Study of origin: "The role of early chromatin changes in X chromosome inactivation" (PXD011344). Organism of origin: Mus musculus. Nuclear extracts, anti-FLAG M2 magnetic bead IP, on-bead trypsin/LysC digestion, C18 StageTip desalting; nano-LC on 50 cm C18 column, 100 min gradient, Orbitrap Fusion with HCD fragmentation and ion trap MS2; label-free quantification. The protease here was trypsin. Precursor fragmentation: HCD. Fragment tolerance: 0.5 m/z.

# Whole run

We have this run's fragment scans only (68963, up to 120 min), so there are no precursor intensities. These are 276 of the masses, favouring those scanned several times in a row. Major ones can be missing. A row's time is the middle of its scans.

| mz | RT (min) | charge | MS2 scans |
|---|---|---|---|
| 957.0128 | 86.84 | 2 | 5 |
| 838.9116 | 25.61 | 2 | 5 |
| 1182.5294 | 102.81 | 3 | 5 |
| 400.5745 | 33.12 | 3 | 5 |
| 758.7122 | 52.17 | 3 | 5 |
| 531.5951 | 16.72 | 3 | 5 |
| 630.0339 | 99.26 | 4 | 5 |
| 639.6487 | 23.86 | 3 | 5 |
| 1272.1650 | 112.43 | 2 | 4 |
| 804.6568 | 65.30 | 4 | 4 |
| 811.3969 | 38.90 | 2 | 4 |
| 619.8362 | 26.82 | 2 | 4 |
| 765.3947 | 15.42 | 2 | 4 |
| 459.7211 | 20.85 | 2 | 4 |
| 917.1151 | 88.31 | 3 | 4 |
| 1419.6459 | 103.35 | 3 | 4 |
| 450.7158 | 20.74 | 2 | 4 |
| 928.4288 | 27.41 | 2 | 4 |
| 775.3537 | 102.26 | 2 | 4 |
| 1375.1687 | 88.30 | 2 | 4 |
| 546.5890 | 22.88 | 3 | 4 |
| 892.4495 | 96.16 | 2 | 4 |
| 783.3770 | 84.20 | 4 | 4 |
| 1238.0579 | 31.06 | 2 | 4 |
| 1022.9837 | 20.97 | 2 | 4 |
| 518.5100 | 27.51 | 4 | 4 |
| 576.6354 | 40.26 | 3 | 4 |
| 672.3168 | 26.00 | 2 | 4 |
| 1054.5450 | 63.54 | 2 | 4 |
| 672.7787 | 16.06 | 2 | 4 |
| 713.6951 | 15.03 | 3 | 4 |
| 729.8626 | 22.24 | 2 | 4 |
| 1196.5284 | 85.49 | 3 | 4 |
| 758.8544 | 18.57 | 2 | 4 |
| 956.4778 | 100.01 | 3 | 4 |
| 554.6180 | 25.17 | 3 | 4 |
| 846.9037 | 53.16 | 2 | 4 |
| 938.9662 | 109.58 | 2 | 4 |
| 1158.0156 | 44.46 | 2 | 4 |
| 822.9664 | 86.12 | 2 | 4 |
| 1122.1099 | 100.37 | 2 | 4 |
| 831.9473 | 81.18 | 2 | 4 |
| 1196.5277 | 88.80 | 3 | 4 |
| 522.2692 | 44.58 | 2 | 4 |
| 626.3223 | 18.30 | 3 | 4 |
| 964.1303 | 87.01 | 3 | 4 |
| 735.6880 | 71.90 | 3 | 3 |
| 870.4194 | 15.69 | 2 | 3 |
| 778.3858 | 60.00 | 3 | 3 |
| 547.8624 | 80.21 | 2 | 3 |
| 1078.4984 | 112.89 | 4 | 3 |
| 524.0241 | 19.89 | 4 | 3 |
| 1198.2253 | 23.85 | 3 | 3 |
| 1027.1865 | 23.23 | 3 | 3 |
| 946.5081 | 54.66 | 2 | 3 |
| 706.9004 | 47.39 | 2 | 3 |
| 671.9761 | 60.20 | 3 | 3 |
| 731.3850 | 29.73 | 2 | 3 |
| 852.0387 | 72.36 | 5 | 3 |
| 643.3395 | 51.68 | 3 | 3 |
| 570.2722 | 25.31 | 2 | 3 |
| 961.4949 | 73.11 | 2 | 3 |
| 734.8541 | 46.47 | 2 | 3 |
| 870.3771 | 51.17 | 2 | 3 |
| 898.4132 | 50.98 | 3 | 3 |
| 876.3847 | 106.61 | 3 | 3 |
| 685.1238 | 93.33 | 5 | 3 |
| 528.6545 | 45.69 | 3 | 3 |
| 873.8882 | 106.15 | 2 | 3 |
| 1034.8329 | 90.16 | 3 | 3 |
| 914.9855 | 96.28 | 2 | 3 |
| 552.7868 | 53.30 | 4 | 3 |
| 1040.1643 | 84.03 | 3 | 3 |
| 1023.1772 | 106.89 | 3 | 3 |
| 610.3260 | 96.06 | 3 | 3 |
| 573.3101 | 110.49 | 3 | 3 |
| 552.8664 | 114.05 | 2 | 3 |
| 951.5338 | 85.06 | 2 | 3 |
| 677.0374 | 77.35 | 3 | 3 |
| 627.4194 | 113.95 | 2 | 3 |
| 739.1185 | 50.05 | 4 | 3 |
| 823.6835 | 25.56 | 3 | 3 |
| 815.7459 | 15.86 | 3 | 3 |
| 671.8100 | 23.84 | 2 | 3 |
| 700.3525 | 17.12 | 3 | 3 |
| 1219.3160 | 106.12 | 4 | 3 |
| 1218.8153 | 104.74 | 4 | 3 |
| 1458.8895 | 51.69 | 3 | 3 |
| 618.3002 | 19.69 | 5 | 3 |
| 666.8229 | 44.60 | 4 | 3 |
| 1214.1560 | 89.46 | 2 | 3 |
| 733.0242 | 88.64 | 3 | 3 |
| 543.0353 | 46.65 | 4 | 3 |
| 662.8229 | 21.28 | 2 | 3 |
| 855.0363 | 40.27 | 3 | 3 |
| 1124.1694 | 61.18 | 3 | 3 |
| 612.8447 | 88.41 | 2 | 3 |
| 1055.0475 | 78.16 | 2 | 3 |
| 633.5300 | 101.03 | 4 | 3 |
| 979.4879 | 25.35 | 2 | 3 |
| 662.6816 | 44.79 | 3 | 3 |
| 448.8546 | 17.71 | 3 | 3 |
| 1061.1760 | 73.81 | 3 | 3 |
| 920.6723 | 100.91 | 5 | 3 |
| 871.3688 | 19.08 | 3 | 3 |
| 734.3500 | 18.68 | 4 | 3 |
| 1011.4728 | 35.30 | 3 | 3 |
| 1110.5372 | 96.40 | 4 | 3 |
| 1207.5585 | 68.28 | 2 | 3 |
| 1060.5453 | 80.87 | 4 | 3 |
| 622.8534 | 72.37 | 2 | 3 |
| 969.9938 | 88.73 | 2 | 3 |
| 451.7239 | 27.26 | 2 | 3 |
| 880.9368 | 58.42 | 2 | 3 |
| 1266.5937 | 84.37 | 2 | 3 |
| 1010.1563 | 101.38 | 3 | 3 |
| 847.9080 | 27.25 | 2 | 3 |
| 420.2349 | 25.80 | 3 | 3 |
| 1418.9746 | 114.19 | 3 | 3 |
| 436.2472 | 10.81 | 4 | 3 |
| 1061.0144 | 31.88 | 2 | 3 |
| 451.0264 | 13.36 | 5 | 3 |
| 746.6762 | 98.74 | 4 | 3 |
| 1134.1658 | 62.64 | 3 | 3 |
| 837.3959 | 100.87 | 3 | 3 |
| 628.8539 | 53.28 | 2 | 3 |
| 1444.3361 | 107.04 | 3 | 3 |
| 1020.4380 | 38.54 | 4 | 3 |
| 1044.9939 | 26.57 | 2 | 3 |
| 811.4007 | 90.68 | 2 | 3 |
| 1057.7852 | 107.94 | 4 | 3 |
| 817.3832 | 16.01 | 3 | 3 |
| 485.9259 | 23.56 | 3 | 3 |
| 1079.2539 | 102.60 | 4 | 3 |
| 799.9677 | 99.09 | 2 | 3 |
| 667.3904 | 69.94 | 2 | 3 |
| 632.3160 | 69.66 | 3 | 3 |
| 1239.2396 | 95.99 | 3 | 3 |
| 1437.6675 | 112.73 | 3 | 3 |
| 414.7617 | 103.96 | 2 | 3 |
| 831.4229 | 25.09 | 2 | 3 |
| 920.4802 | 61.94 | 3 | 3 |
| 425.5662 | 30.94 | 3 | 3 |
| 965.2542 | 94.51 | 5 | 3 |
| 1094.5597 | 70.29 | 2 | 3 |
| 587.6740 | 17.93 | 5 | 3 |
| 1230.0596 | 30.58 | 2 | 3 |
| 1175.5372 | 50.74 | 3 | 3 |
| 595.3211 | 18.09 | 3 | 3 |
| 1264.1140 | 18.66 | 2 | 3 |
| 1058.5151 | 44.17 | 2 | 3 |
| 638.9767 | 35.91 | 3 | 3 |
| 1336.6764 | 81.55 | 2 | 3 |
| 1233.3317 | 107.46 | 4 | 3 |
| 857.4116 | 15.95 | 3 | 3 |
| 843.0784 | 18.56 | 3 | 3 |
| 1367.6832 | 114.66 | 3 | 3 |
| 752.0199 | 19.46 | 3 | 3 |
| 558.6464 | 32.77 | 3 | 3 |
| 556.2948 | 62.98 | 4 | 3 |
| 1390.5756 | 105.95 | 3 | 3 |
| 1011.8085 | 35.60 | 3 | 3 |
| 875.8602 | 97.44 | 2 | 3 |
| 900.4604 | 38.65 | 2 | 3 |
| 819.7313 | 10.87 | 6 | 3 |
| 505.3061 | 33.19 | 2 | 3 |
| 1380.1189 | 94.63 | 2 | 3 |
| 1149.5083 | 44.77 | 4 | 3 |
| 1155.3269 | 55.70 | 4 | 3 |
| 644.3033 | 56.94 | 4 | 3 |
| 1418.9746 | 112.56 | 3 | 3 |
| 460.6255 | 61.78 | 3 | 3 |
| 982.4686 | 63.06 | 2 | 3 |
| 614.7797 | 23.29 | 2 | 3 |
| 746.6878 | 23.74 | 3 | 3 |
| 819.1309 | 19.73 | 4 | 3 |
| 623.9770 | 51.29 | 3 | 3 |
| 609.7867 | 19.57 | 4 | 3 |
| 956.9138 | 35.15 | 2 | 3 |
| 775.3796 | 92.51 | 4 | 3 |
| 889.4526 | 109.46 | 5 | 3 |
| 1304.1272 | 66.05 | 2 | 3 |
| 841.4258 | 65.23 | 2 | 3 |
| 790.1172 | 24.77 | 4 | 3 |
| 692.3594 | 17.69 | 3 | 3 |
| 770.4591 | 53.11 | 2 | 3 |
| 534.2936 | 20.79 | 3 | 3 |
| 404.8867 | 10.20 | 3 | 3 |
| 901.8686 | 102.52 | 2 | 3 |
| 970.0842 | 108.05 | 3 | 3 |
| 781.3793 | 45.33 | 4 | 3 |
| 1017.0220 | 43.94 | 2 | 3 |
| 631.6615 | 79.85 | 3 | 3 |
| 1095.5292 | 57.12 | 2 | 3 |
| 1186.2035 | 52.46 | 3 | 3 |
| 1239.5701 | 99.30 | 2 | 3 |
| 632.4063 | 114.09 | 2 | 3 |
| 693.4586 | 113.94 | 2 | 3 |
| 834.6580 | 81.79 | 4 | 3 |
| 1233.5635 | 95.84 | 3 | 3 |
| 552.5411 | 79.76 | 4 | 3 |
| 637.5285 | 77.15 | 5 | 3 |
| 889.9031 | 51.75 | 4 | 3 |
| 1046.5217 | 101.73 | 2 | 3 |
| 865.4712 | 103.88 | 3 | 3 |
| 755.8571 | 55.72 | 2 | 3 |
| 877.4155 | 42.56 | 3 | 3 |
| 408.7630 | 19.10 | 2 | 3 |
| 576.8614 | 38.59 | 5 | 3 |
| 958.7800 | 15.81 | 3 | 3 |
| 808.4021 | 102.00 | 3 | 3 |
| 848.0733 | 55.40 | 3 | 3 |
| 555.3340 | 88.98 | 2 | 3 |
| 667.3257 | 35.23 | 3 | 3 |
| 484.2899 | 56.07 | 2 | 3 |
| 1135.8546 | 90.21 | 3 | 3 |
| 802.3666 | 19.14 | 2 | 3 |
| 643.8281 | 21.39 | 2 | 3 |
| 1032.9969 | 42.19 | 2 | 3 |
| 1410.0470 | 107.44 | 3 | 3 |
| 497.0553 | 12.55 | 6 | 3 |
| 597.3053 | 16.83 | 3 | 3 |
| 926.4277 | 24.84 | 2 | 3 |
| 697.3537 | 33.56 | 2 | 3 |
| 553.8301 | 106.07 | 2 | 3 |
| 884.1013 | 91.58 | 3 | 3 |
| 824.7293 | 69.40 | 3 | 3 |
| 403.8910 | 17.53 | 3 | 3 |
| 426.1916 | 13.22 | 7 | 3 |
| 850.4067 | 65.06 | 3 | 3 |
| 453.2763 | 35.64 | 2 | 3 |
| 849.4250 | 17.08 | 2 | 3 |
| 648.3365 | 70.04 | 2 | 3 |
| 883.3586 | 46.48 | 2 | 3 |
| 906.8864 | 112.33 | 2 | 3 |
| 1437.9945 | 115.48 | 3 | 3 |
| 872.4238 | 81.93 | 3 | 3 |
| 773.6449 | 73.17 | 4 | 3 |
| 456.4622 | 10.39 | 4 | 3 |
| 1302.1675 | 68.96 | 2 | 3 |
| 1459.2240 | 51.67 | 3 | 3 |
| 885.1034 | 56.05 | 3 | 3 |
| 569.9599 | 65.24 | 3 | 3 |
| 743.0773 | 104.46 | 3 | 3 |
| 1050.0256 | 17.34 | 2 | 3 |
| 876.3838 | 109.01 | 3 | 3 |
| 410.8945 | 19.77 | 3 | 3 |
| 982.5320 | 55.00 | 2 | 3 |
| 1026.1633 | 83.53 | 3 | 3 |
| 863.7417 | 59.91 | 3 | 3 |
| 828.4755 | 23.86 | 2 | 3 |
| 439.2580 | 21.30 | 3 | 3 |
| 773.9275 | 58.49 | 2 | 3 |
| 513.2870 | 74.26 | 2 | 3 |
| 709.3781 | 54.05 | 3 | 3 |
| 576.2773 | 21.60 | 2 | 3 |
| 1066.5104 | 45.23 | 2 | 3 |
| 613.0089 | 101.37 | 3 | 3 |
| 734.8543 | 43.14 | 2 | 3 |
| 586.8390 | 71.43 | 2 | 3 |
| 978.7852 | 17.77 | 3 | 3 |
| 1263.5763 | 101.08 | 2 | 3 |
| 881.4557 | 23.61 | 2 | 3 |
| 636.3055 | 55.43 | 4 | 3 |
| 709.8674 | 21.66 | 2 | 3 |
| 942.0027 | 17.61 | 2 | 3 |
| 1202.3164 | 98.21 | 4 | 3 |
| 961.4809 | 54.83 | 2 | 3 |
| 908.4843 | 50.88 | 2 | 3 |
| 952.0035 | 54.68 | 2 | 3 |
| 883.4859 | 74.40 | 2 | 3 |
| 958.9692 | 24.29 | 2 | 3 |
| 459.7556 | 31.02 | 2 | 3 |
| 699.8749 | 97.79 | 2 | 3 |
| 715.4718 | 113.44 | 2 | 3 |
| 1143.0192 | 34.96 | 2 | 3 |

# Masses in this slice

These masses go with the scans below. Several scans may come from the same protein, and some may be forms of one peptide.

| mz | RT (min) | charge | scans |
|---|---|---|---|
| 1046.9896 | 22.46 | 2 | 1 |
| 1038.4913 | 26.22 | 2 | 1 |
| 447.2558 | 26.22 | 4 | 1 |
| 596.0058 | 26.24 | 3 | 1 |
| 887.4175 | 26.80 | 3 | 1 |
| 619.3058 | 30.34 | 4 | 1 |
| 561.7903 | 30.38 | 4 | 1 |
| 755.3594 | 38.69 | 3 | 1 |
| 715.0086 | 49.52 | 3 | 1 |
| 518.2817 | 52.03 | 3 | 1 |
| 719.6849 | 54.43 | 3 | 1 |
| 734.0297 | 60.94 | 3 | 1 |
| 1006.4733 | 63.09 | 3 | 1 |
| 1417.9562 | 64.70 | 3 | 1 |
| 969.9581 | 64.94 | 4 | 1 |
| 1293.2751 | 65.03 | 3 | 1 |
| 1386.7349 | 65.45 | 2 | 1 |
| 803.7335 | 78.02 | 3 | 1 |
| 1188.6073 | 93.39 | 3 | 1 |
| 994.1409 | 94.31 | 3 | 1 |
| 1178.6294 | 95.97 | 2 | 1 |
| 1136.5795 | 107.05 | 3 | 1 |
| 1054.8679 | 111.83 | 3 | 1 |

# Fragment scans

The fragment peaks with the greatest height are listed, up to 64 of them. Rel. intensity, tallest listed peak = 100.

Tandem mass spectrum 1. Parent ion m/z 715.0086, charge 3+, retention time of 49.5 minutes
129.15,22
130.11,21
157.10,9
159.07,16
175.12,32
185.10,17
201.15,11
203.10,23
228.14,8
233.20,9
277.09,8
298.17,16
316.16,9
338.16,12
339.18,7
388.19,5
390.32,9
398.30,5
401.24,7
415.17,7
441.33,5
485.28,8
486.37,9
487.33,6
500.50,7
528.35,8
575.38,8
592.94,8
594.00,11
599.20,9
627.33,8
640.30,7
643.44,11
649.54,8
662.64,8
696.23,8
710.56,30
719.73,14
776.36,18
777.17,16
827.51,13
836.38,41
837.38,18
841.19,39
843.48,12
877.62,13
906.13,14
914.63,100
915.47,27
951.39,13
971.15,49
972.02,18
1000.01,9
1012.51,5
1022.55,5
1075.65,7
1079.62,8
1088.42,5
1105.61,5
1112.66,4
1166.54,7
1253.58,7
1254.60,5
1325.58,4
Interpreted peaks:
157.10,y1-H2O
175.12,y1
185.10,b2-H2O
203.10,b2
298.17,b3-H2O
316.16,b3
627.33,y11 2+
662.64,y12 2+
719.73,y13 2+
776.36,y14 2+
836.38,y7
837.38,y7 iso1
841.19,y15 2+
914.63,y16 2+
951.39,y8
971.15,y17 2+
1012.51,y18-H2O 2+
1079.62,y9
1166.54,y10
1253.58,y11
1254.60,y11 iso1
Candidates:
* TTIFEINASSKDPSSQMMR (confidence 99%)
From: ATP-dependent RNA helicase DDX54 (Ddx54, Q8K4L0)

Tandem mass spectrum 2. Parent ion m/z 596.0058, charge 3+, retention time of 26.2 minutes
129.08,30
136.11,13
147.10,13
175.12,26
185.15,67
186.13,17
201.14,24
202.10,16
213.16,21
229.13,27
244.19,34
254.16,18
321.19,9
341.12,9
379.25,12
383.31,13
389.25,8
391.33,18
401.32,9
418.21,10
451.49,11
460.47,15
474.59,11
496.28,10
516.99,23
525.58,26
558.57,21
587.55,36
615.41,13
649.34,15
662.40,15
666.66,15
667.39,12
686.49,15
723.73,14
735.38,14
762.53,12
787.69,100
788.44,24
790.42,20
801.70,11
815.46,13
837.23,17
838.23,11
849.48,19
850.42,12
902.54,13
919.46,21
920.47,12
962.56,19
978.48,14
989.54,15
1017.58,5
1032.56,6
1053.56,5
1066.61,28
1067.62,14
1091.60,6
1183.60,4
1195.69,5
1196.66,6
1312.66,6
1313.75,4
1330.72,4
Interpreted peaks:
129.08,y1-H2O
147.10,y1
185.15,a2
213.16,b2
244.19,y2
341.12,b4
391.33,y3
525.58,y14 3+ or y9-NH3 2+
558.57,y15 3+
615.41,y5-NH3
686.49,y6-NH3
723.73,y12 2+
787.69,y14 2+
815.46,y7-NH3
837.23,y15 2+
1066.61,y9
1067.62,y9 iso1
1195.69,y10
Candidates:
* LVGAIHEPHEAIKFPK (confidence 99%)
From: Unconventional myosin-Va (Myo5c, E9Q1F5)

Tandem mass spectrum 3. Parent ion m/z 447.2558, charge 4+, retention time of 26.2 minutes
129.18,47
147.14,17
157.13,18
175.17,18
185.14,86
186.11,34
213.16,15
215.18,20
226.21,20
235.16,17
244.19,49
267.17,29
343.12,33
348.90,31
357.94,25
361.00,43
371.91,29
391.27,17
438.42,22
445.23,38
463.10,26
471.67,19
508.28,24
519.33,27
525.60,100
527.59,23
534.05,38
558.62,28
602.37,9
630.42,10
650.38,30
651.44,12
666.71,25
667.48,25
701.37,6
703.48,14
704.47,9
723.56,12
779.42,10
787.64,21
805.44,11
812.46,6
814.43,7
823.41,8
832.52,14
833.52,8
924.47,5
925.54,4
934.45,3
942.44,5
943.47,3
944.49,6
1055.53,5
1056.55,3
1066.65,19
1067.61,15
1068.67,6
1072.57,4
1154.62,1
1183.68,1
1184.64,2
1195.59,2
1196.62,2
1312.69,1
Same neutral mass as scan 2, at another charge and at about the same time. Recurring here: that scan's y1, y2, y3, y9, y10, y12 2+, y14 2+ and y15 3+.
Interpreted peaks:
129.18,y1-H2O
147.14,y1
185.14,a2
213.16,b2
226.21,y2-H2O
244.19,y2
361.00,b7 2+
391.27,y3
445.23,y11 3+
519.33,y4
525.60,y14 3+
534.05,y9 2+
558.62,y15 3+
666.71,y11 2+
703.48,y6
723.56,y12 2+
787.64,y14 2+
814.43,y7-H2O
832.52,y7
833.52,y7 iso1
1066.65,y9
1067.61,y9 iso1
1154.62,b11
1195.59,y10
Candidates:
* LVGAIHEPHEAIKFPK (confidence 99%)
From: Unconventional myosin-Va (Myo5c, E9Q1F5)

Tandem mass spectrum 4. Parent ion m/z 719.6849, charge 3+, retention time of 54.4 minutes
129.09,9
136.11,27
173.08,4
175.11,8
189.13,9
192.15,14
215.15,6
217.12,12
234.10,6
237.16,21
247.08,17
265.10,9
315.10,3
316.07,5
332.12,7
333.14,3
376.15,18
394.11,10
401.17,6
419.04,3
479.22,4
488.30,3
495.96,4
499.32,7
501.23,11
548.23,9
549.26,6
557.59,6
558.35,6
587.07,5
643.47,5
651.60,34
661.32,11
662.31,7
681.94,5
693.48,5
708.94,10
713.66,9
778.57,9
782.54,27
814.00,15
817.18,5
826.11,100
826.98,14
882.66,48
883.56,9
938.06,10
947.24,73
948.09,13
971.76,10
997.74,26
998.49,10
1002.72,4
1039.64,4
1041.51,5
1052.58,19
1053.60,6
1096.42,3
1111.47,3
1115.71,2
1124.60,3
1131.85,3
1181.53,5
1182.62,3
Interpreted peaks:
136.11,immonium Y
175.11,y1
237.16,a2
247.08,b2-H2O
265.10,b2
376.15,b3-H2O
394.11,b3
479.22,a4
548.23,y5
587.07,y10 2+
651.60,y11 2+
661.32,y6
708.94,y12 2+
713.66,p-H2O 3+
782.54,y13 2+
826.11,y14 2+
882.66,y15 2+
938.06,y16-H2O 2+
947.24,y16 2+
997.74,y17 2+
Candidates:
* YTEISFDERNQIIGANMR (confidence 99%)
From: Unconventional myosin-Va (Myo5c, E9Q1F5)

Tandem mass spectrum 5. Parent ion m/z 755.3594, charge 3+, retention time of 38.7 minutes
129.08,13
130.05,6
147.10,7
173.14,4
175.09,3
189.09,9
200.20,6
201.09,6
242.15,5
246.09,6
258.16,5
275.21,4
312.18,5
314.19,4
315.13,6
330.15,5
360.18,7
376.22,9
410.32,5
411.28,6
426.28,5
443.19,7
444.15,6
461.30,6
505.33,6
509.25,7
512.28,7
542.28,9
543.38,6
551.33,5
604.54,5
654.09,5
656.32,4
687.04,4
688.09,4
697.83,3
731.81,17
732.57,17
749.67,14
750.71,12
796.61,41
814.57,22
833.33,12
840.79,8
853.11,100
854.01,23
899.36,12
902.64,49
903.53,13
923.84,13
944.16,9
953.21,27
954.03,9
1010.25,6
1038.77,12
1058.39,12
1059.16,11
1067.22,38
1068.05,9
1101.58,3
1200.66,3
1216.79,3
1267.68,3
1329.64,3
Interpreted peaks:
129.08,y1-H2O
147.10,y1
189.09,b2
246.09,b3
258.16,y2-NH3
275.21,y2
360.18,b4
376.22,y3
443.19,b5-H2O
505.33,y4
542.28,b6-H2O
654.09,y11 2+
656.32,b7-NH3
731.81,y13 2+
749.67,p-H2O 3+
796.61,y14 2+
833.33,y7-NH3
853.11,y15 2+
902.64,y16 2+
944.16,y17-H2O 2+
953.21,y17 2+
1010.25,y18 2+
1038.77,y19 2+
1058.39,y20-H2O 2+ or y20-NH3 2+
1067.22,y20 2+
Candidates:
* MGGNTVIEGVNDRADMVETQK (confidence 99%)
From: Unconventional myosin-Va (Myo5c, E9Q1F5)

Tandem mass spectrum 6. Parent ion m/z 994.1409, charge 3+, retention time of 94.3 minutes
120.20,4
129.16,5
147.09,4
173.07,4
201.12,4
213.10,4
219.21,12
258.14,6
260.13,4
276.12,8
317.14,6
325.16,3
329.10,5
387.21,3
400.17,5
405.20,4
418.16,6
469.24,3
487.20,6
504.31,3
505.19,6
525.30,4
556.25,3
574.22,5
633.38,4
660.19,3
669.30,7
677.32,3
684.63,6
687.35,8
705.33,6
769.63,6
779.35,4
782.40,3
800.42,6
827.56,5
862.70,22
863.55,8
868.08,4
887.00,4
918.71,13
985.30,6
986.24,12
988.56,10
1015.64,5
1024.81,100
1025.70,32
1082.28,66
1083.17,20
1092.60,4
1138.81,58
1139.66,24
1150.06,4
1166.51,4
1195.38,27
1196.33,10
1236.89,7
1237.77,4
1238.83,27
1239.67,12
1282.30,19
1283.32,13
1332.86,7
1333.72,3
Interpreted peaks:
129.16,y1-H2O
147.09,y1
258.14,y2-H2O
276.12,y2
317.14,b4
387.21,y3-H2O
400.17,b5-H2O
405.20,y3
418.16,b5
504.31,y4
505.19,b6
525.30,y9 2+
574.22,b7-H2O
633.38,y5
687.35,b8-H2O
705.33,b8
800.42,b9-H2O
868.08,y15 2+
918.71,y16 2+
988.56,p-H2O 3+
1024.81,y18 2+
1082.28,y19 2+
1138.81,y20 2+
1195.38,y21 2+
1238.83,y22 2+
1282.30,y23 2+
1332.86,y24 2+
Candidates:
* GSGDTSSLIDPDTSLSELRESLSEVEEK (confidence 99%)
From: Leucine-rich repeat flightless-interacting protein 2 (Lrrfip2, Q91WK0)

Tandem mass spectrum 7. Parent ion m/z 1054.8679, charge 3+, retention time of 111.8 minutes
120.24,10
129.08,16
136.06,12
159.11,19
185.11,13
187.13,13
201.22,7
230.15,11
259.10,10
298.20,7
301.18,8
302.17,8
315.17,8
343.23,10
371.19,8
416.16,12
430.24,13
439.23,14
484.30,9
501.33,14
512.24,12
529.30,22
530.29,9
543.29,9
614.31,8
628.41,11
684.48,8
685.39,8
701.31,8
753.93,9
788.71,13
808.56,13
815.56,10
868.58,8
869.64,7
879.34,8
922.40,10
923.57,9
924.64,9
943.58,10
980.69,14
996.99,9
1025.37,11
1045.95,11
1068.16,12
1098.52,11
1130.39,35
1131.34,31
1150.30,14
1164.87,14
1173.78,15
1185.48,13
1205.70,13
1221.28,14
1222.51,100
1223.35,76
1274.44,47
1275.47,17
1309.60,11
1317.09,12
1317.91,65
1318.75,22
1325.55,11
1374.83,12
Interpreted peaks:
129.08,y1-H2O
136.06,immonium Y
159.11,a2
187.13,b2
416.16,b4
512.24,b5-NH3
529.30,b5
530.29,b5 iso1
701.31,b7-H2O
753.93,y19 3+
788.71,y13 2+
1025.37,y17 2+
1130.39,y19 2+
1173.78,y20 2+
1222.51,y21 2+
1309.60,b13-NH3
1317.09,y23 2+
Candidates:
* SVDNLSCPSPLNVMEPVTELIREQSYLK picked at isotope +1 (confidence 80%)
From: Protein ITPRID2 (Itprid2, Q922B9), if the peptide is right

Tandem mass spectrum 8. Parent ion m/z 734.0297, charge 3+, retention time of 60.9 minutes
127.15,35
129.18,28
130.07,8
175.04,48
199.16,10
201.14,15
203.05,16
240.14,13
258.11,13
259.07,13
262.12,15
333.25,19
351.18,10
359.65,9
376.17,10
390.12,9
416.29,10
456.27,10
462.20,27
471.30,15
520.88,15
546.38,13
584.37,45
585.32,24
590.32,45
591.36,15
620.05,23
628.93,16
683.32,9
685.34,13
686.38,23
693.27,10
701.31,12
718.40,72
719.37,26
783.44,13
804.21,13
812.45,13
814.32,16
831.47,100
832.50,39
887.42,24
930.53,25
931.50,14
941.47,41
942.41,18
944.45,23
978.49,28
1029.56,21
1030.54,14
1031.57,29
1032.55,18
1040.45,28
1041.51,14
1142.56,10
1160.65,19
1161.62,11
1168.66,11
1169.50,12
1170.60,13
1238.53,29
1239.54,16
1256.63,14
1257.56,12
Interpreted peaks:
129.18,b2 2+
175.04,y1
240.14,b2-NH3
262.12,y2
333.25,y3
416.29,y7 2+
462.20,y4
471.30,b8 2+
520.88,b9 2+
590.32,y5
591.36,y5 iso1
620.05,b11-H2O 2+
628.93,b11 2+
683.32,b6
685.34,b12 2+
701.31,y6-NH3
718.40,y6
719.37,y6 iso1
812.45,b7
831.47,y7
832.50,y7 iso1
941.47,b8
942.41,b8 iso1
944.45,y8
1031.57,y9
1032.55,y9 iso1
1040.45,b9
1041.51,b9 iso1
1142.56,y10-H2O
1160.65,y10
1161.62,y10 iso1
1169.50,b10
1256.63,b11
1257.56,b11 iso1
Candidates:
* KQPEAEEEVESILQQEASR (confidence 99%)
From: Unconventional myosin-Va (Myo5c, E9Q1F5)

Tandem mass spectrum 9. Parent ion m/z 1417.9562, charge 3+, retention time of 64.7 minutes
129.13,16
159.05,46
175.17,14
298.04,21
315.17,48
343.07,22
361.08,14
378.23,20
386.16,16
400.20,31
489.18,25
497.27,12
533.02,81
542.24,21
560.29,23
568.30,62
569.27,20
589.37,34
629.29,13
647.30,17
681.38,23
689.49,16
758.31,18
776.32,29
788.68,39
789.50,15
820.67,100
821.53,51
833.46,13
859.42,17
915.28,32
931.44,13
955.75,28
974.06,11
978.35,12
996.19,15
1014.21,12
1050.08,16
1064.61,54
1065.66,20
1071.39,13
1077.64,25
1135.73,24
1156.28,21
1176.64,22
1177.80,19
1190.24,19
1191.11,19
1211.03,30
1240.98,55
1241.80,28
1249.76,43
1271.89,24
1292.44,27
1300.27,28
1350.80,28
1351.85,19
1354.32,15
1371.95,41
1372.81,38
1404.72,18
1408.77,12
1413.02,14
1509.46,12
Interpreted peaks:
159.05,immonium W
175.17,y1
343.07,b3-H2O
361.08,b3
400.20,y4
489.18,b4
533.02,y11 2+
542.24,b5-H2O
560.29,b5
568.30,y6
569.27,y6 iso1
589.37,y12 2+
629.29,b6-H2O
647.30,b6
681.38,y7
758.31,b7-H2O
776.32,b7
833.46,y16 2+ or y23 3+
859.42,b8-H2O
978.35,a9
1064.61,y11
1065.66,y11 iso1
1077.64,y20 2+
1190.24,y22-H2O 2+
1249.76,y23 2+
1300.27,y24 2+
1350.80,y25 2+
1404.72,y14-NH3
1509.46,y28 2+
Candidates:
* SSWQASETEDLSTETTTQDEDEDDEEDLPGTKLPAPAGR picked at isotope +1 (confidence 90%)
From: Protein ITPRID2 (Itprid2, Q922B9)

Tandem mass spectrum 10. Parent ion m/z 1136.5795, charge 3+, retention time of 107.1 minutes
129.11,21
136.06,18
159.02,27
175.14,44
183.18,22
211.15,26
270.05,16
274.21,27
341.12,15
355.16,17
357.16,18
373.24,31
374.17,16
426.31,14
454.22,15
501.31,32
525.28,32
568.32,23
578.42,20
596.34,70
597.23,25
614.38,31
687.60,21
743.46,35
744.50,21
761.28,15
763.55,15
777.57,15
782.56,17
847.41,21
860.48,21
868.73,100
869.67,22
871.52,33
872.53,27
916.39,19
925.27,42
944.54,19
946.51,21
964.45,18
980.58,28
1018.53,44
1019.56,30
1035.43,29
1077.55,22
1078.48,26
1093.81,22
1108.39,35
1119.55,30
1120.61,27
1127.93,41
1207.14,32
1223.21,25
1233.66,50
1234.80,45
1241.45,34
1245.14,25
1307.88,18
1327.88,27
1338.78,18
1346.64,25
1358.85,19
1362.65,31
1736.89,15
Interpreted peaks:
136.06,immonium Y
175.14,y1
270.05,b3
274.21,y2
355.16,a4 or y3-H2O
373.24,y3
454.22,b5
501.31,y4
525.28,b6
568.32,a7
596.34,b7
597.23,b7 iso1
614.38,y5
743.46,y6
744.50,y6 iso1
763.55,y12 2+
868.73,y14 2+
871.52,y7
925.27,y15 2+
1018.53,y8
1019.56,y8 iso1
1119.55,y9
1120.61,y9 iso1
1233.66,y10
1234.80,y10 iso1
1362.65,y11
Candidates:
* GPDLAAAPYSTQNSSVLPLYENTFQELQVVR (confidence 99%)
From: Protein ITPRID2 (Itprid2, Q922B9)

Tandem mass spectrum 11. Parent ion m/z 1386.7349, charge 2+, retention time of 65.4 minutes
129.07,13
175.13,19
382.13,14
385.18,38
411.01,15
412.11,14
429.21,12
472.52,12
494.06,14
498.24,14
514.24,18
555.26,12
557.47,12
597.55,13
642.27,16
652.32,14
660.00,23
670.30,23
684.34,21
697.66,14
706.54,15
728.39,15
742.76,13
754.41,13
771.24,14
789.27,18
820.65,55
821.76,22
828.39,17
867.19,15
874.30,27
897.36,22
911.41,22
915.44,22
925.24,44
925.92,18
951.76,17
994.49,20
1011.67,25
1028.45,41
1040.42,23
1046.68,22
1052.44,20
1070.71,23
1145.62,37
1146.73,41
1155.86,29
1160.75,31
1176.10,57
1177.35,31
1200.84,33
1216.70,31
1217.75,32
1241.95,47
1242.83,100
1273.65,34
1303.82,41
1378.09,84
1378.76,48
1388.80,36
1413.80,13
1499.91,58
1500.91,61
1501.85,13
Interpreted peaks:
175.13,y1
385.18,y3
429.21,b4
514.24,a5
555.26,y5
652.32,b6-H2O or y13 2+
670.30,b6
754.41,b7-NH3
828.39,b8
915.44,b9
1028.45,b10-H2O
1052.44,y21 2+
1145.62,b11
1216.70,y12
1273.65,b12
1303.82,y13
1378.09,p-H2O 2+
1499.91,y15
1500.91,y15 iso1
Candidates:
* PTETLQTGSMVKPVSPAGTFTSAVPLR (confidence 99%)
From: Protein FAM110B (Fam110b, Q8C739)

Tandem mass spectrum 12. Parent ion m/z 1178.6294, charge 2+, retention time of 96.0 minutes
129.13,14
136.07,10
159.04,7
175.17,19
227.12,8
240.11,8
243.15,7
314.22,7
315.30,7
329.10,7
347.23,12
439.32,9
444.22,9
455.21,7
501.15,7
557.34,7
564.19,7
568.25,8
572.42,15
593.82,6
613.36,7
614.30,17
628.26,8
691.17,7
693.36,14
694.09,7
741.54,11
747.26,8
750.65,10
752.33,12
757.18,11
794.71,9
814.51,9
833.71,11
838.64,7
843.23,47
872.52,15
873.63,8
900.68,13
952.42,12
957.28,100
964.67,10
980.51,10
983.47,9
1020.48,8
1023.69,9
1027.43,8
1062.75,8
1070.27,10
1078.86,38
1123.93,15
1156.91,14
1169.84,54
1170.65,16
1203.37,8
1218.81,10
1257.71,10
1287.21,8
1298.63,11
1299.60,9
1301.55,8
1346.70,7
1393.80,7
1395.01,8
Interpreted peaks:
175.17,y1
329.10,b3
444.22,b4
557.34,b5
572.42,y5
628.26,b6
693.36,y12 2+
814.51,y7 or a8
900.68,y16 2+
957.28,y17 2+
1078.86,y19 2+
1169.84,p-H2O 2+
1257.71,y11
Candidates:
* AEQDIATLEQSISRLEGQVLR (confidence 99%)
From: Leucine-rich repeat flightless-interacting protein 2 (Lrrfip2, Q91WK0)

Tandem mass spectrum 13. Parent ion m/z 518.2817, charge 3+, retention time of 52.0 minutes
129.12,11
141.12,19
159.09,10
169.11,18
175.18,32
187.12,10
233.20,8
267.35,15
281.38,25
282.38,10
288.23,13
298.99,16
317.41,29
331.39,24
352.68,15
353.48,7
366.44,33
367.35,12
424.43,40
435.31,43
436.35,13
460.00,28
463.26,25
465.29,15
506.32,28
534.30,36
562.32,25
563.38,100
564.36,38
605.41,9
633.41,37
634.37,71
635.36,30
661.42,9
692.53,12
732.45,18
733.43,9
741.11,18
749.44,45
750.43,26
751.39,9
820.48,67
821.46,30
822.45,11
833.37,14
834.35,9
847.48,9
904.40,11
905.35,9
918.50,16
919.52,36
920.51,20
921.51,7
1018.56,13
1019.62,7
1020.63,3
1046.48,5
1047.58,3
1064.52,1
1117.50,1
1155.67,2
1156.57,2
Interpreted peaks:
141.12,a2
169.11,b2
175.18,y1
288.23,y2
317.41,b6 2+
366.44,y7-H2O 2+ or b7 2+
435.31,y3
436.35,y3 iso1
460.00,b9 2+
506.32,y4
534.30,b5
563.38,y5
564.36,y5 iso1
605.41,a6
633.41,b6
634.37,y6
635.36,y6 iso1
692.53,y13 2+
732.45,b7
733.43,b7 iso1
741.11,y14 2+
749.44,y7
750.43,y7 iso1
820.48,y8
821.46,y8 iso1
918.50,b9
919.52,y9
920.51,y9 iso1
1018.56,y10
1019.62,y10 iso1
1046.48,b11
1047.58,b11 iso1
1117.50,b12
1155.67,y11
1156.57,y11 iso1
Candidates:
* APVEHVVADAGAFLR picked at isotope +1 (confidence 90%)
* TVSFQAKESMIRR (confidence 5%)
From: RNA-binding protein NOB1 (Nob1, Q8BW10)

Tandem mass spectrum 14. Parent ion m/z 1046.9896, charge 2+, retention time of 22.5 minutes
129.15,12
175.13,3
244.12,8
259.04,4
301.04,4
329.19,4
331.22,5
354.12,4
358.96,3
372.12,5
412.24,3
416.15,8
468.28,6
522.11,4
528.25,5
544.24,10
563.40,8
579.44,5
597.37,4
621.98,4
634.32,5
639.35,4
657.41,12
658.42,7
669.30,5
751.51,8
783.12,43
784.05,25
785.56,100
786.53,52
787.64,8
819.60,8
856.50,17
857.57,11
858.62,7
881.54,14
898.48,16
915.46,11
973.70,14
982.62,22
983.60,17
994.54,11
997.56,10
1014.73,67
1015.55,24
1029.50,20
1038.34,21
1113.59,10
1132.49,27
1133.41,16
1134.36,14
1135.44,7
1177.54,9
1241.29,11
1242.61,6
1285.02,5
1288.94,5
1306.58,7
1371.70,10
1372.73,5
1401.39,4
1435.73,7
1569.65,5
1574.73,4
Interpreted peaks:
129.15,y1-H2O
301.04,b3
331.22,y3
416.15,b4
468.28,y4
544.24,b5
639.35,b6-H2O
657.41,b6
669.30,y6
881.54,b15 2+
898.48,b8-NH3
915.46,b8
973.70,b17 2+
1029.50,b9-NH3 or y9-NH3
1038.34,p-NH3 2+
1177.54,y10
1306.58,y11
1435.73,y12
Candidates:
* TAQDKIEEMEM[Oxidation]TNSHLAK picked at isotope +1 (confidence 70%)
* TAQDKIEEM[Oxidation]EMTNSHLAK picked at isotope +1 (confidence 30%)
From: Leucine-rich repeat flightless-interacting protein 2 (Lrrfip2, Q91WK0)

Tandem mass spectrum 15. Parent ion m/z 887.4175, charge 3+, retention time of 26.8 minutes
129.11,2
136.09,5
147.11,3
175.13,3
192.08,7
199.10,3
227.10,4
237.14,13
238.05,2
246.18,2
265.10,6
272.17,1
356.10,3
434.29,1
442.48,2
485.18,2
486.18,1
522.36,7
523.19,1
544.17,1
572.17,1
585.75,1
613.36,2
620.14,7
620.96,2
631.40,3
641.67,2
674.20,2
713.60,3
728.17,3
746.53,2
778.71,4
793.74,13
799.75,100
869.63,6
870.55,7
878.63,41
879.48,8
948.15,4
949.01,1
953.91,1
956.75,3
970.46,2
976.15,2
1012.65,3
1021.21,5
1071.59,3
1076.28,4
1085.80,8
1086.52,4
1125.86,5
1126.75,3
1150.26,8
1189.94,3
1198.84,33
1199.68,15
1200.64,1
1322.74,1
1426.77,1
Interpreted peaks:
129.11,y1-H2O
147.11,y1
237.14,a2
246.18,y2
265.10,b2
620.14,b5
620.96,b5 iso1
631.40,y6
746.53,y7
778.71,y14 2+
793.74,y21-H2O 3+ or y21-NH3 3+
799.75,y21 3+
956.75,y17 2+
1021.21,y18 2+
1085.80,y19 2+
1150.26,y20 2+
1198.84,y21 2+
1426.77,y13
Candidates:
* YTPEEEQDLEKQGTEHDGQSLVK (confidence 99%)
From: Protein ITPRID2 (Itprid2, Q922B9)

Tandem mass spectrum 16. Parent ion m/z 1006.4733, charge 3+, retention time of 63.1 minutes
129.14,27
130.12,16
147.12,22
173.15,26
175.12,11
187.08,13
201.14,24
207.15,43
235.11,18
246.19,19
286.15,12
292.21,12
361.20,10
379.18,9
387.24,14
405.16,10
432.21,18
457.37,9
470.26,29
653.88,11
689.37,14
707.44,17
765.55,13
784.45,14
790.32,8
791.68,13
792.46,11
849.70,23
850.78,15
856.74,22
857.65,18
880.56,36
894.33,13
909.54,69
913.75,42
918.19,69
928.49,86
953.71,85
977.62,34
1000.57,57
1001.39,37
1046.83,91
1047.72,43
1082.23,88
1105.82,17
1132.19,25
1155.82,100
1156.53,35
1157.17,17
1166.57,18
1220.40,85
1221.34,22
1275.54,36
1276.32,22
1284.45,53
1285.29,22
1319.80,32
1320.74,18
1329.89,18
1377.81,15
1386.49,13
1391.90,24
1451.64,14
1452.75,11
Interpreted peaks:
129.14,y1-H2O
147.12,y1
207.15,a2
235.11,b2
246.19,y2
292.21,b3
361.20,b4-H2O
379.18,b4
432.21,b5-H2O
689.37,b7-H2O
707.44,b7
849.70,y15 2+
856.74,y22 3+
880.56,y23 3+
918.19,y16 2+
928.49,y25 3+
953.71,y17 2+
977.62,b18-H2O 2+ or y26 3+
1000.57,p-H2O 3+
1046.83,y18 2+
1082.23,y19 2+
1155.82,y20 2+
1220.40,y21 2+
1284.45,y22 2+
1319.80,y23 2+
1329.89,b24 2+
1386.49,b25 2+
1391.90,y25 2+
Candidates:
* SFGSAQEFAWAHDSSEYAIRESNSIVK picked at isotope +1 (confidence 80%)
From: Coatomer subunit beta' (Copb2, O55029), if the peptide is right

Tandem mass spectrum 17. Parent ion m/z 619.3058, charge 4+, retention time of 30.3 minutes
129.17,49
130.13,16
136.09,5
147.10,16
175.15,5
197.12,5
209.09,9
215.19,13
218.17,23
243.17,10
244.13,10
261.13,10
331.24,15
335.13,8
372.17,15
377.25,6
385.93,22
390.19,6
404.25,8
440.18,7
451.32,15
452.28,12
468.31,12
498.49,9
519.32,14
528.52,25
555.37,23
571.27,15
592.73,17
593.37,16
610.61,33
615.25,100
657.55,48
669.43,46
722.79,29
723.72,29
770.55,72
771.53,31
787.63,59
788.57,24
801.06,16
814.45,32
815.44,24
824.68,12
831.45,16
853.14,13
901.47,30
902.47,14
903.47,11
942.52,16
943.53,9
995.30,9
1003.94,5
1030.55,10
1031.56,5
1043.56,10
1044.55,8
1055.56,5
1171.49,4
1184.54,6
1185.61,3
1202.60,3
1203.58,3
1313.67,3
Interpreted peaks:
129.17,y1-H2O
147.10,y1
215.19,a2
218.17,y2
243.17,b2
331.24,y3
335.13,y6 2+
385.93,y7 2+
451.32,y4-NH3 or y8 2+
468.31,y4
528.52,b9 2+
555.37,y5
571.27,b5
592.73,b10 2+ or y15 3+
657.55,b11 2+
669.43,y6
722.79,b12 2+
770.55,y7
771.53,y7 iso1
787.63,b13 2+
814.45,b7
853.14,b14 2+
901.47,y8
902.47,y8 iso1
942.52,b8
943.53,b8 iso1
1003.94,b17 2+
1030.55,y9
1031.56,y9 iso1
1055.56,b9
1184.54,b10
1185.61,b10 iso1
1313.67,b11
Candidates:
* ELRTAQDKIEEMEMTNSHLAK (confidence 98%)
From: Leucine-rich repeat flightless-interacting protein 2 (Lrrfip2, Q91WK0)

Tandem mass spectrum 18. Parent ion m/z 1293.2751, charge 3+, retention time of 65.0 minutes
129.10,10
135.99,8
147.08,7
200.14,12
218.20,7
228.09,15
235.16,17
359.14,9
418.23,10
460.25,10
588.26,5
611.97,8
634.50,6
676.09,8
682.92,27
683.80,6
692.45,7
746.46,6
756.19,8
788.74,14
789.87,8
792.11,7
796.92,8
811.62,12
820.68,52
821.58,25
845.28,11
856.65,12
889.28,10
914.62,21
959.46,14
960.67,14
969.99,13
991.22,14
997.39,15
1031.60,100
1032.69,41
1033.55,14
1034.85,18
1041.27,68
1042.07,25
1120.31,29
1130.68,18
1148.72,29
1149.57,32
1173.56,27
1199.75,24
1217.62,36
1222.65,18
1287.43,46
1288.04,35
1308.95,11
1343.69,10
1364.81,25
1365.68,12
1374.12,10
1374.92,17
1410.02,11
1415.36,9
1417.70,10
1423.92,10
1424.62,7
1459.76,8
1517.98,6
Interpreted peaks:
129.10,y1-H2O
147.08,y1
200.14,a2 or y2-H2O
218.20,y2
228.09,b2
359.14,b3
418.23,y4
460.25,b4
588.26,b5
634.50,y12 2+
682.92,y13 2+
792.11,b13 2+
811.62,y16 2+
856.65,b14 2+
959.46,b8
969.99,y19 2+ or b16 2+
1031.60,y10
1032.69,y10 iso1
1130.68,y11
1217.62,y33 3+
1364.81,y13
1365.68,y13 iso1
1374.12,b24 2+
1423.92,b25 2+
1459.76,y27 2+
Candidates:
* NIMTQQKDSFEMEEVQSTEGEAPHVPATCQLSLAK picked at isotope +1 (confidence 90%)
From: Protein ITPRID2 (Itprid2, Q922B9)

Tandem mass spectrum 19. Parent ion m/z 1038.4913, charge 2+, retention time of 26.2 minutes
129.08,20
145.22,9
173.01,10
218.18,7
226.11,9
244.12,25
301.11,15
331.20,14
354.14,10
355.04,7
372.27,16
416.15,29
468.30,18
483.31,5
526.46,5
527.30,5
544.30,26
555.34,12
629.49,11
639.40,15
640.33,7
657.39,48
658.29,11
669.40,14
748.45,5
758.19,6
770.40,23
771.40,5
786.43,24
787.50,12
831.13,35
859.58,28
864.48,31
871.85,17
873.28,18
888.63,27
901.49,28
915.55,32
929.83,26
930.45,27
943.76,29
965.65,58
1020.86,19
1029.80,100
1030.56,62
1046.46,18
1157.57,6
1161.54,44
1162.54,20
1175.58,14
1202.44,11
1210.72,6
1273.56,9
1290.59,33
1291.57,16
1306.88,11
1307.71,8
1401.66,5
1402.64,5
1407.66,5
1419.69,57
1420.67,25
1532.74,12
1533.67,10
Compared with scan 17, the neutral mass is about 398.23 Da lighter. The peaks in common include scan 17's y2, y3, y4, y5, y6, y7, y8 and y9. Moved by the same mass: scan 17's b5 to 173.01 (b2 here), b7 to 416.15 (b4 here), b8 to 544.30 (b5 here), b9 to 657.39 (b6 here), b10 to 786.43 (b7 here).
Interpreted peaks:
129.08,y1-H2O
145.22,a2
173.01,b2
218.18,y2
301.11,b3
331.20,y3
416.15,b4
468.30,y4
526.46,b5-H2O
544.30,b5
555.34,y5
639.40,b6-H2O
657.39,b6
658.29,b6 iso1
669.40,y6
770.40,y7
771.40,y7 iso1
786.43,b7
787.50,b7 iso1
831.13,y14 2+
888.63,y15 2+
901.49,y8
915.55,b8
965.65,b17 2+
1029.80,p-H2O 2+
1030.56,y9
1046.46,b9
1157.57,b10-H2O
1161.54,y10
1162.54,y10 iso1
1175.58,b10
1273.56,y11-NH3
1290.59,y11
1291.57,y11 iso1
1401.66,y12-H2O
1407.66,b12
1419.69,y12
1420.67,y12 iso1
1532.74,y13
1533.67,y13 iso1
Candidates:
* TAQDKIEEMEMTNSHLAK (confidence 99%)
From: Leucine-rich repeat flightless-interacting protein 2 (Lrrfip2, Q91WK0)

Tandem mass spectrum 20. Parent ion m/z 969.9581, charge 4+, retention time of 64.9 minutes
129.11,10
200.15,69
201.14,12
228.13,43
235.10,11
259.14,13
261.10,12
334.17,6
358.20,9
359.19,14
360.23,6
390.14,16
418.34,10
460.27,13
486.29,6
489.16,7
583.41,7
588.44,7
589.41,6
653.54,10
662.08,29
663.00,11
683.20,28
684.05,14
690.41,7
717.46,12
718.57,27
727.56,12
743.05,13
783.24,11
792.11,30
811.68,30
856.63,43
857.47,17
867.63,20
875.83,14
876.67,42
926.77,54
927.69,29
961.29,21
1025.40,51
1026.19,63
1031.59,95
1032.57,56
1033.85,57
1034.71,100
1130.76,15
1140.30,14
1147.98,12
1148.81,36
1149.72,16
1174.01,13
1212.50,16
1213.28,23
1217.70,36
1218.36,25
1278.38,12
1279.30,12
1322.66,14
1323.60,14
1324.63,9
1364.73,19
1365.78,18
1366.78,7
Interpreted peaks:
129.11,y1-H2O
200.15,a2 or y2-H2O
228.13,b2
359.19,b3
418.34,y4
460.27,b4
588.44,b5
662.08,b11 2+
683.20,y13 2+
718.57,y14 2+ or b12-H2O 2+
727.56,b12 2+
792.11,b13 2+
811.68,y16 2+
856.63,b14 2+
875.83,y17 2+
926.77,y18 2+
1031.59,y10
1032.57,y10 iso1
1033.85,y20 2+
1130.76,y11
1147.98,y22 2+ or b20-H2O 2+
1212.50,y23 2+ or b21-H2O 2+
1217.70,y33 3+
1278.38,y24 2+
1322.66,b11
1323.60,b11 iso1
1364.73,y13
1365.78,y13 iso1
Candidates:
* NIMTQQKDSFEMEEVQSTEGEAPHVPATCQLSLAK (confidence 99%)
From: Protein ITPRID2 (Itprid2, Q922B9)

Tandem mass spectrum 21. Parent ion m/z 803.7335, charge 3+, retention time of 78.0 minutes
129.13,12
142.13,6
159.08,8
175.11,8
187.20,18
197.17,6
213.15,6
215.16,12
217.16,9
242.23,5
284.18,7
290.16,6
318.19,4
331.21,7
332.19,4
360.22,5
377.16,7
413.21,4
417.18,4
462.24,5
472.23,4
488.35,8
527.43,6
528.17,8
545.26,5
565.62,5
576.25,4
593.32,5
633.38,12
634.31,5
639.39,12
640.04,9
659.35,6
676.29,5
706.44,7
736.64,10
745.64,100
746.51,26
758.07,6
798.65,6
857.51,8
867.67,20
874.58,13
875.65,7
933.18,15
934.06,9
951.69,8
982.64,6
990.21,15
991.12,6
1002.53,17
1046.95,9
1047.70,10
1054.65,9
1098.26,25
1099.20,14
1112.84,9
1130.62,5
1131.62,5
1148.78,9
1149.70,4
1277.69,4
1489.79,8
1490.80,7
Interpreted peaks:
175.11,y1
187.20,a2
197.17,b2-H2O
215.16,b2
284.18,b3-H2O
413.21,b4-H2O
417.18,y3
545.26,b5
633.38,y5
634.31,y5 iso1
639.39,y10 2+
659.35,b6-NH3
676.29,b6
736.64,y12-H2O 2+
745.64,y12 2+
857.51,y7-NH3
867.67,y14 2+
874.58,y7
875.65,y7 iso1
933.18,y15 2+
990.21,y16 2+
1002.53,y8
1054.65,y17 2+
1098.26,y18 2+
1130.62,y9
1148.78,y19 2+
1277.69,y10
1489.79,y12
1490.80,y12 iso1
Candidates:
* LTSENMMIPDFKQQISELER (confidence 99%)
From: Unconventional myosin-Va (Myo5c, E9Q1F5)

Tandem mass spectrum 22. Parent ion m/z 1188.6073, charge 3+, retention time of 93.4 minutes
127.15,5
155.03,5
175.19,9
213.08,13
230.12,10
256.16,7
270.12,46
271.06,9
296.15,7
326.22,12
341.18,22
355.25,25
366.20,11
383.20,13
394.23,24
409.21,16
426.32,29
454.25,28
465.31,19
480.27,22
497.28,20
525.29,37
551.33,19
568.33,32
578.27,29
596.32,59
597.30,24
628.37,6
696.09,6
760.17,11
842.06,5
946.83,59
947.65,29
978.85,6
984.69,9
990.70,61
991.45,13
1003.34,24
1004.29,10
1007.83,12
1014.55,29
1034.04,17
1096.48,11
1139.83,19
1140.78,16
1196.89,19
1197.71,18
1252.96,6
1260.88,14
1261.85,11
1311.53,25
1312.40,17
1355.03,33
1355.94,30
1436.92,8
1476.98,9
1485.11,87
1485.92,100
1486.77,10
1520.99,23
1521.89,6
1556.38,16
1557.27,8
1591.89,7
Against scan 10, this peptide measures about 156.08 Da heavier. Recurring here: that scan's b3, b5, b6, b7 and y1. Shifted by that mass, divided by the ion's charge: scan 10's y14 2+ to 946.83 (y15 2+ here), y15 2+ to 1003.34 (y16 2+ here).
Interpreted peaks:
127.15,a2
155.03,b2
175.19,y1
270.12,b3
355.25,a4
383.20,b4
454.25,b5
497.28,a6
525.29,b6
568.33,a7
578.27,b7-H2O
596.32,b7
597.30,b7 iso1
760.17,y12 2+ or y19 3+
946.83,y15 2+
1003.34,y16 2+
1096.48,y18 2+
1139.83,y19 2+
1196.89,y20 2+
1260.88,y21 2+
1311.53,y22 2+
1355.03,y23 2+
1485.11,y25 2+
Candidates:
* GPDLAAAPYSTQNSSVLPLYENTFQELQVVRR (confidence 99%)
From: Protein ITPRID2 (Itprid2, Q922B9)

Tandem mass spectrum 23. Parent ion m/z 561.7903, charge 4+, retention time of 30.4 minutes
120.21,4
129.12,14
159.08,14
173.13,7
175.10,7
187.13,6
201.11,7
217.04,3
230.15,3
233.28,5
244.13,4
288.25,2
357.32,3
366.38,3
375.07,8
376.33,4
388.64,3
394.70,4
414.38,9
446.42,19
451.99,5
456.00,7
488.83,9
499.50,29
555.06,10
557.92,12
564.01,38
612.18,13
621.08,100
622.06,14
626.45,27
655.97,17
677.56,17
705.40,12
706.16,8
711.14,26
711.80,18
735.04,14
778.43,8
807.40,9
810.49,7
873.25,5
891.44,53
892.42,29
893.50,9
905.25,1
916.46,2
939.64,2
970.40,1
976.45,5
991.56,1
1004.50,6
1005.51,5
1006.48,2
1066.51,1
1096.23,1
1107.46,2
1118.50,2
Interpreted peaks:
120.21,immonium F
175.10,y1
233.28,a2
357.32,y3-H2O
375.07,y3
376.33,y9 3+
388.64,b6 2+
414.38,y10 3+
446.42,b7 2+
456.00,y7 2+
499.50,y8 2+
555.06,y9-H2O 2+
564.01,y9 2+
621.08,y10 2+
677.56,y11 2+
711.14,y17 3+
735.04,y12 2+
891.44,b7
892.42,b7 iso1
1004.50,b8
1005.51,b8 iso1
1118.50,b9
Candidates:
* LFREETDINESIRHEVTR (confidence 99%)
From: Unconventional myosin-Va (Myo5c, E9Q1F5)

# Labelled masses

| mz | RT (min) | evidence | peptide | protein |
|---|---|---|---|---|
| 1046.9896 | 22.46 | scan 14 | TAQDKIEEMEM[Oxidation]TNSHLAK picked at isotope +1 (site uncertain) | Lrrfip2 |
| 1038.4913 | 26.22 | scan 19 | TAQDKIEEMEMTNSHLAK | Lrrfip2 |
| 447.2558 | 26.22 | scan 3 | LVGAIHEPHEAIKFPK | Myo5c |
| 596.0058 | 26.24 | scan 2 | LVGAIHEPHEAIKFPK | Myo5c |
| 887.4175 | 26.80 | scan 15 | YTPEEEQDLEKQGTEHDGQSLVK | Itprid2 |
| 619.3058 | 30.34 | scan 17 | ELRTAQDKIEEMEMTNSHLAK | Lrrfip2 |
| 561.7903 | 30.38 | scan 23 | LFREETDINESIRHEVTR | Myo5c |
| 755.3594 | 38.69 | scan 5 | MGGNTVIEGVNDRADMVETQK | Myo5c |
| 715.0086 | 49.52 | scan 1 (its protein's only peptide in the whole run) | TTIFEINASSKDPSSQMMR | Ddx54 (rests on one peptide) |
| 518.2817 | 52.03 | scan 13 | APVEHVVADAGAFLR picked at isotope +1 | Nob1 |
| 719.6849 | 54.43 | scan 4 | YTEISFDERNQIIGANMR | Myo5c |
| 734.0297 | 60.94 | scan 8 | KQPEAEEEVESILQQEASR | Myo5c |
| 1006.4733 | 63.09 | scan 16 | SFGSAQEFAWAHDSSEYAIRESNSIVK picked at isotope +1 (uncertain) | Copb2, if the peptide is right |
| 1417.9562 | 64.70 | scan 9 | SSWQASETEDLSTETTTQDEDEDDEEDLPGTKLPAPAGR picked at isotope +1 | Itprid2 |
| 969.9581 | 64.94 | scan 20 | NIMTQQKDSFEMEEVQSTEGEAPHVPATCQLSLAK | Itprid2 |
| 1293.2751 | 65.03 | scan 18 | NIMTQQKDSFEMEEVQSTEGEAPHVPATCQLSLAK picked at isotope +1 | Itprid2 |
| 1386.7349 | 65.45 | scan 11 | PTETLQTGSMVKPVSPAGTFTSAVPLR | Fam110b |
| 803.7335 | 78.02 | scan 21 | LTSENMMIPDFKQQISELER | Myo5c |
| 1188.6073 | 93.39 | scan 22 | GPDLAAAPYSTQNSSVLPLYENTFQELQVVRR | Itprid2 |
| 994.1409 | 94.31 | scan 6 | GSGDTSSLIDPDTSLSELRESLSEVEEK | Lrrfip2 |
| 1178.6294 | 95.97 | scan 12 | AEQDIATLEQSISRLEGQVLR | Lrrfip2 |
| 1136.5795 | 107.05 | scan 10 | GPDLAAAPYSTQNSSVLPLYENTFQELQVVR | Itprid2 |
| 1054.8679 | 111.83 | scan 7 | SVDNLSCPSPLNVMEPVTELIREQSYLK picked at isotope +1 (uncertain) | Itprid2, if the peptide is right |

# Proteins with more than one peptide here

- Scans 2, 3, 4, 5, 8, 21 and 23: 6 peptides of Unconventional myosin-Va (Myo5c, E9Q1F5). These scans cover residues 221-238, 288-308, 1186-1223 and 1278-1312 of its 1742 residues.
- Scans 6, 12, 14, 17 and 19: 4 peptides of Leucine-rich repeat flightless-interacting protein 2 (Lrrfip2, Q91WK0). These scans cover residues 110-137, 334-354 and 379-399 of its 415 residues.
- Scans 9, 10, 15, 18, 20 and 22: 5 peptides of Protein ITPRID2 (Itprid2, Q922B9). These scans cover residues 30-68, 457-491, 774-796 and 931-962 of its 1252 residues. Scan 7 may belong here too.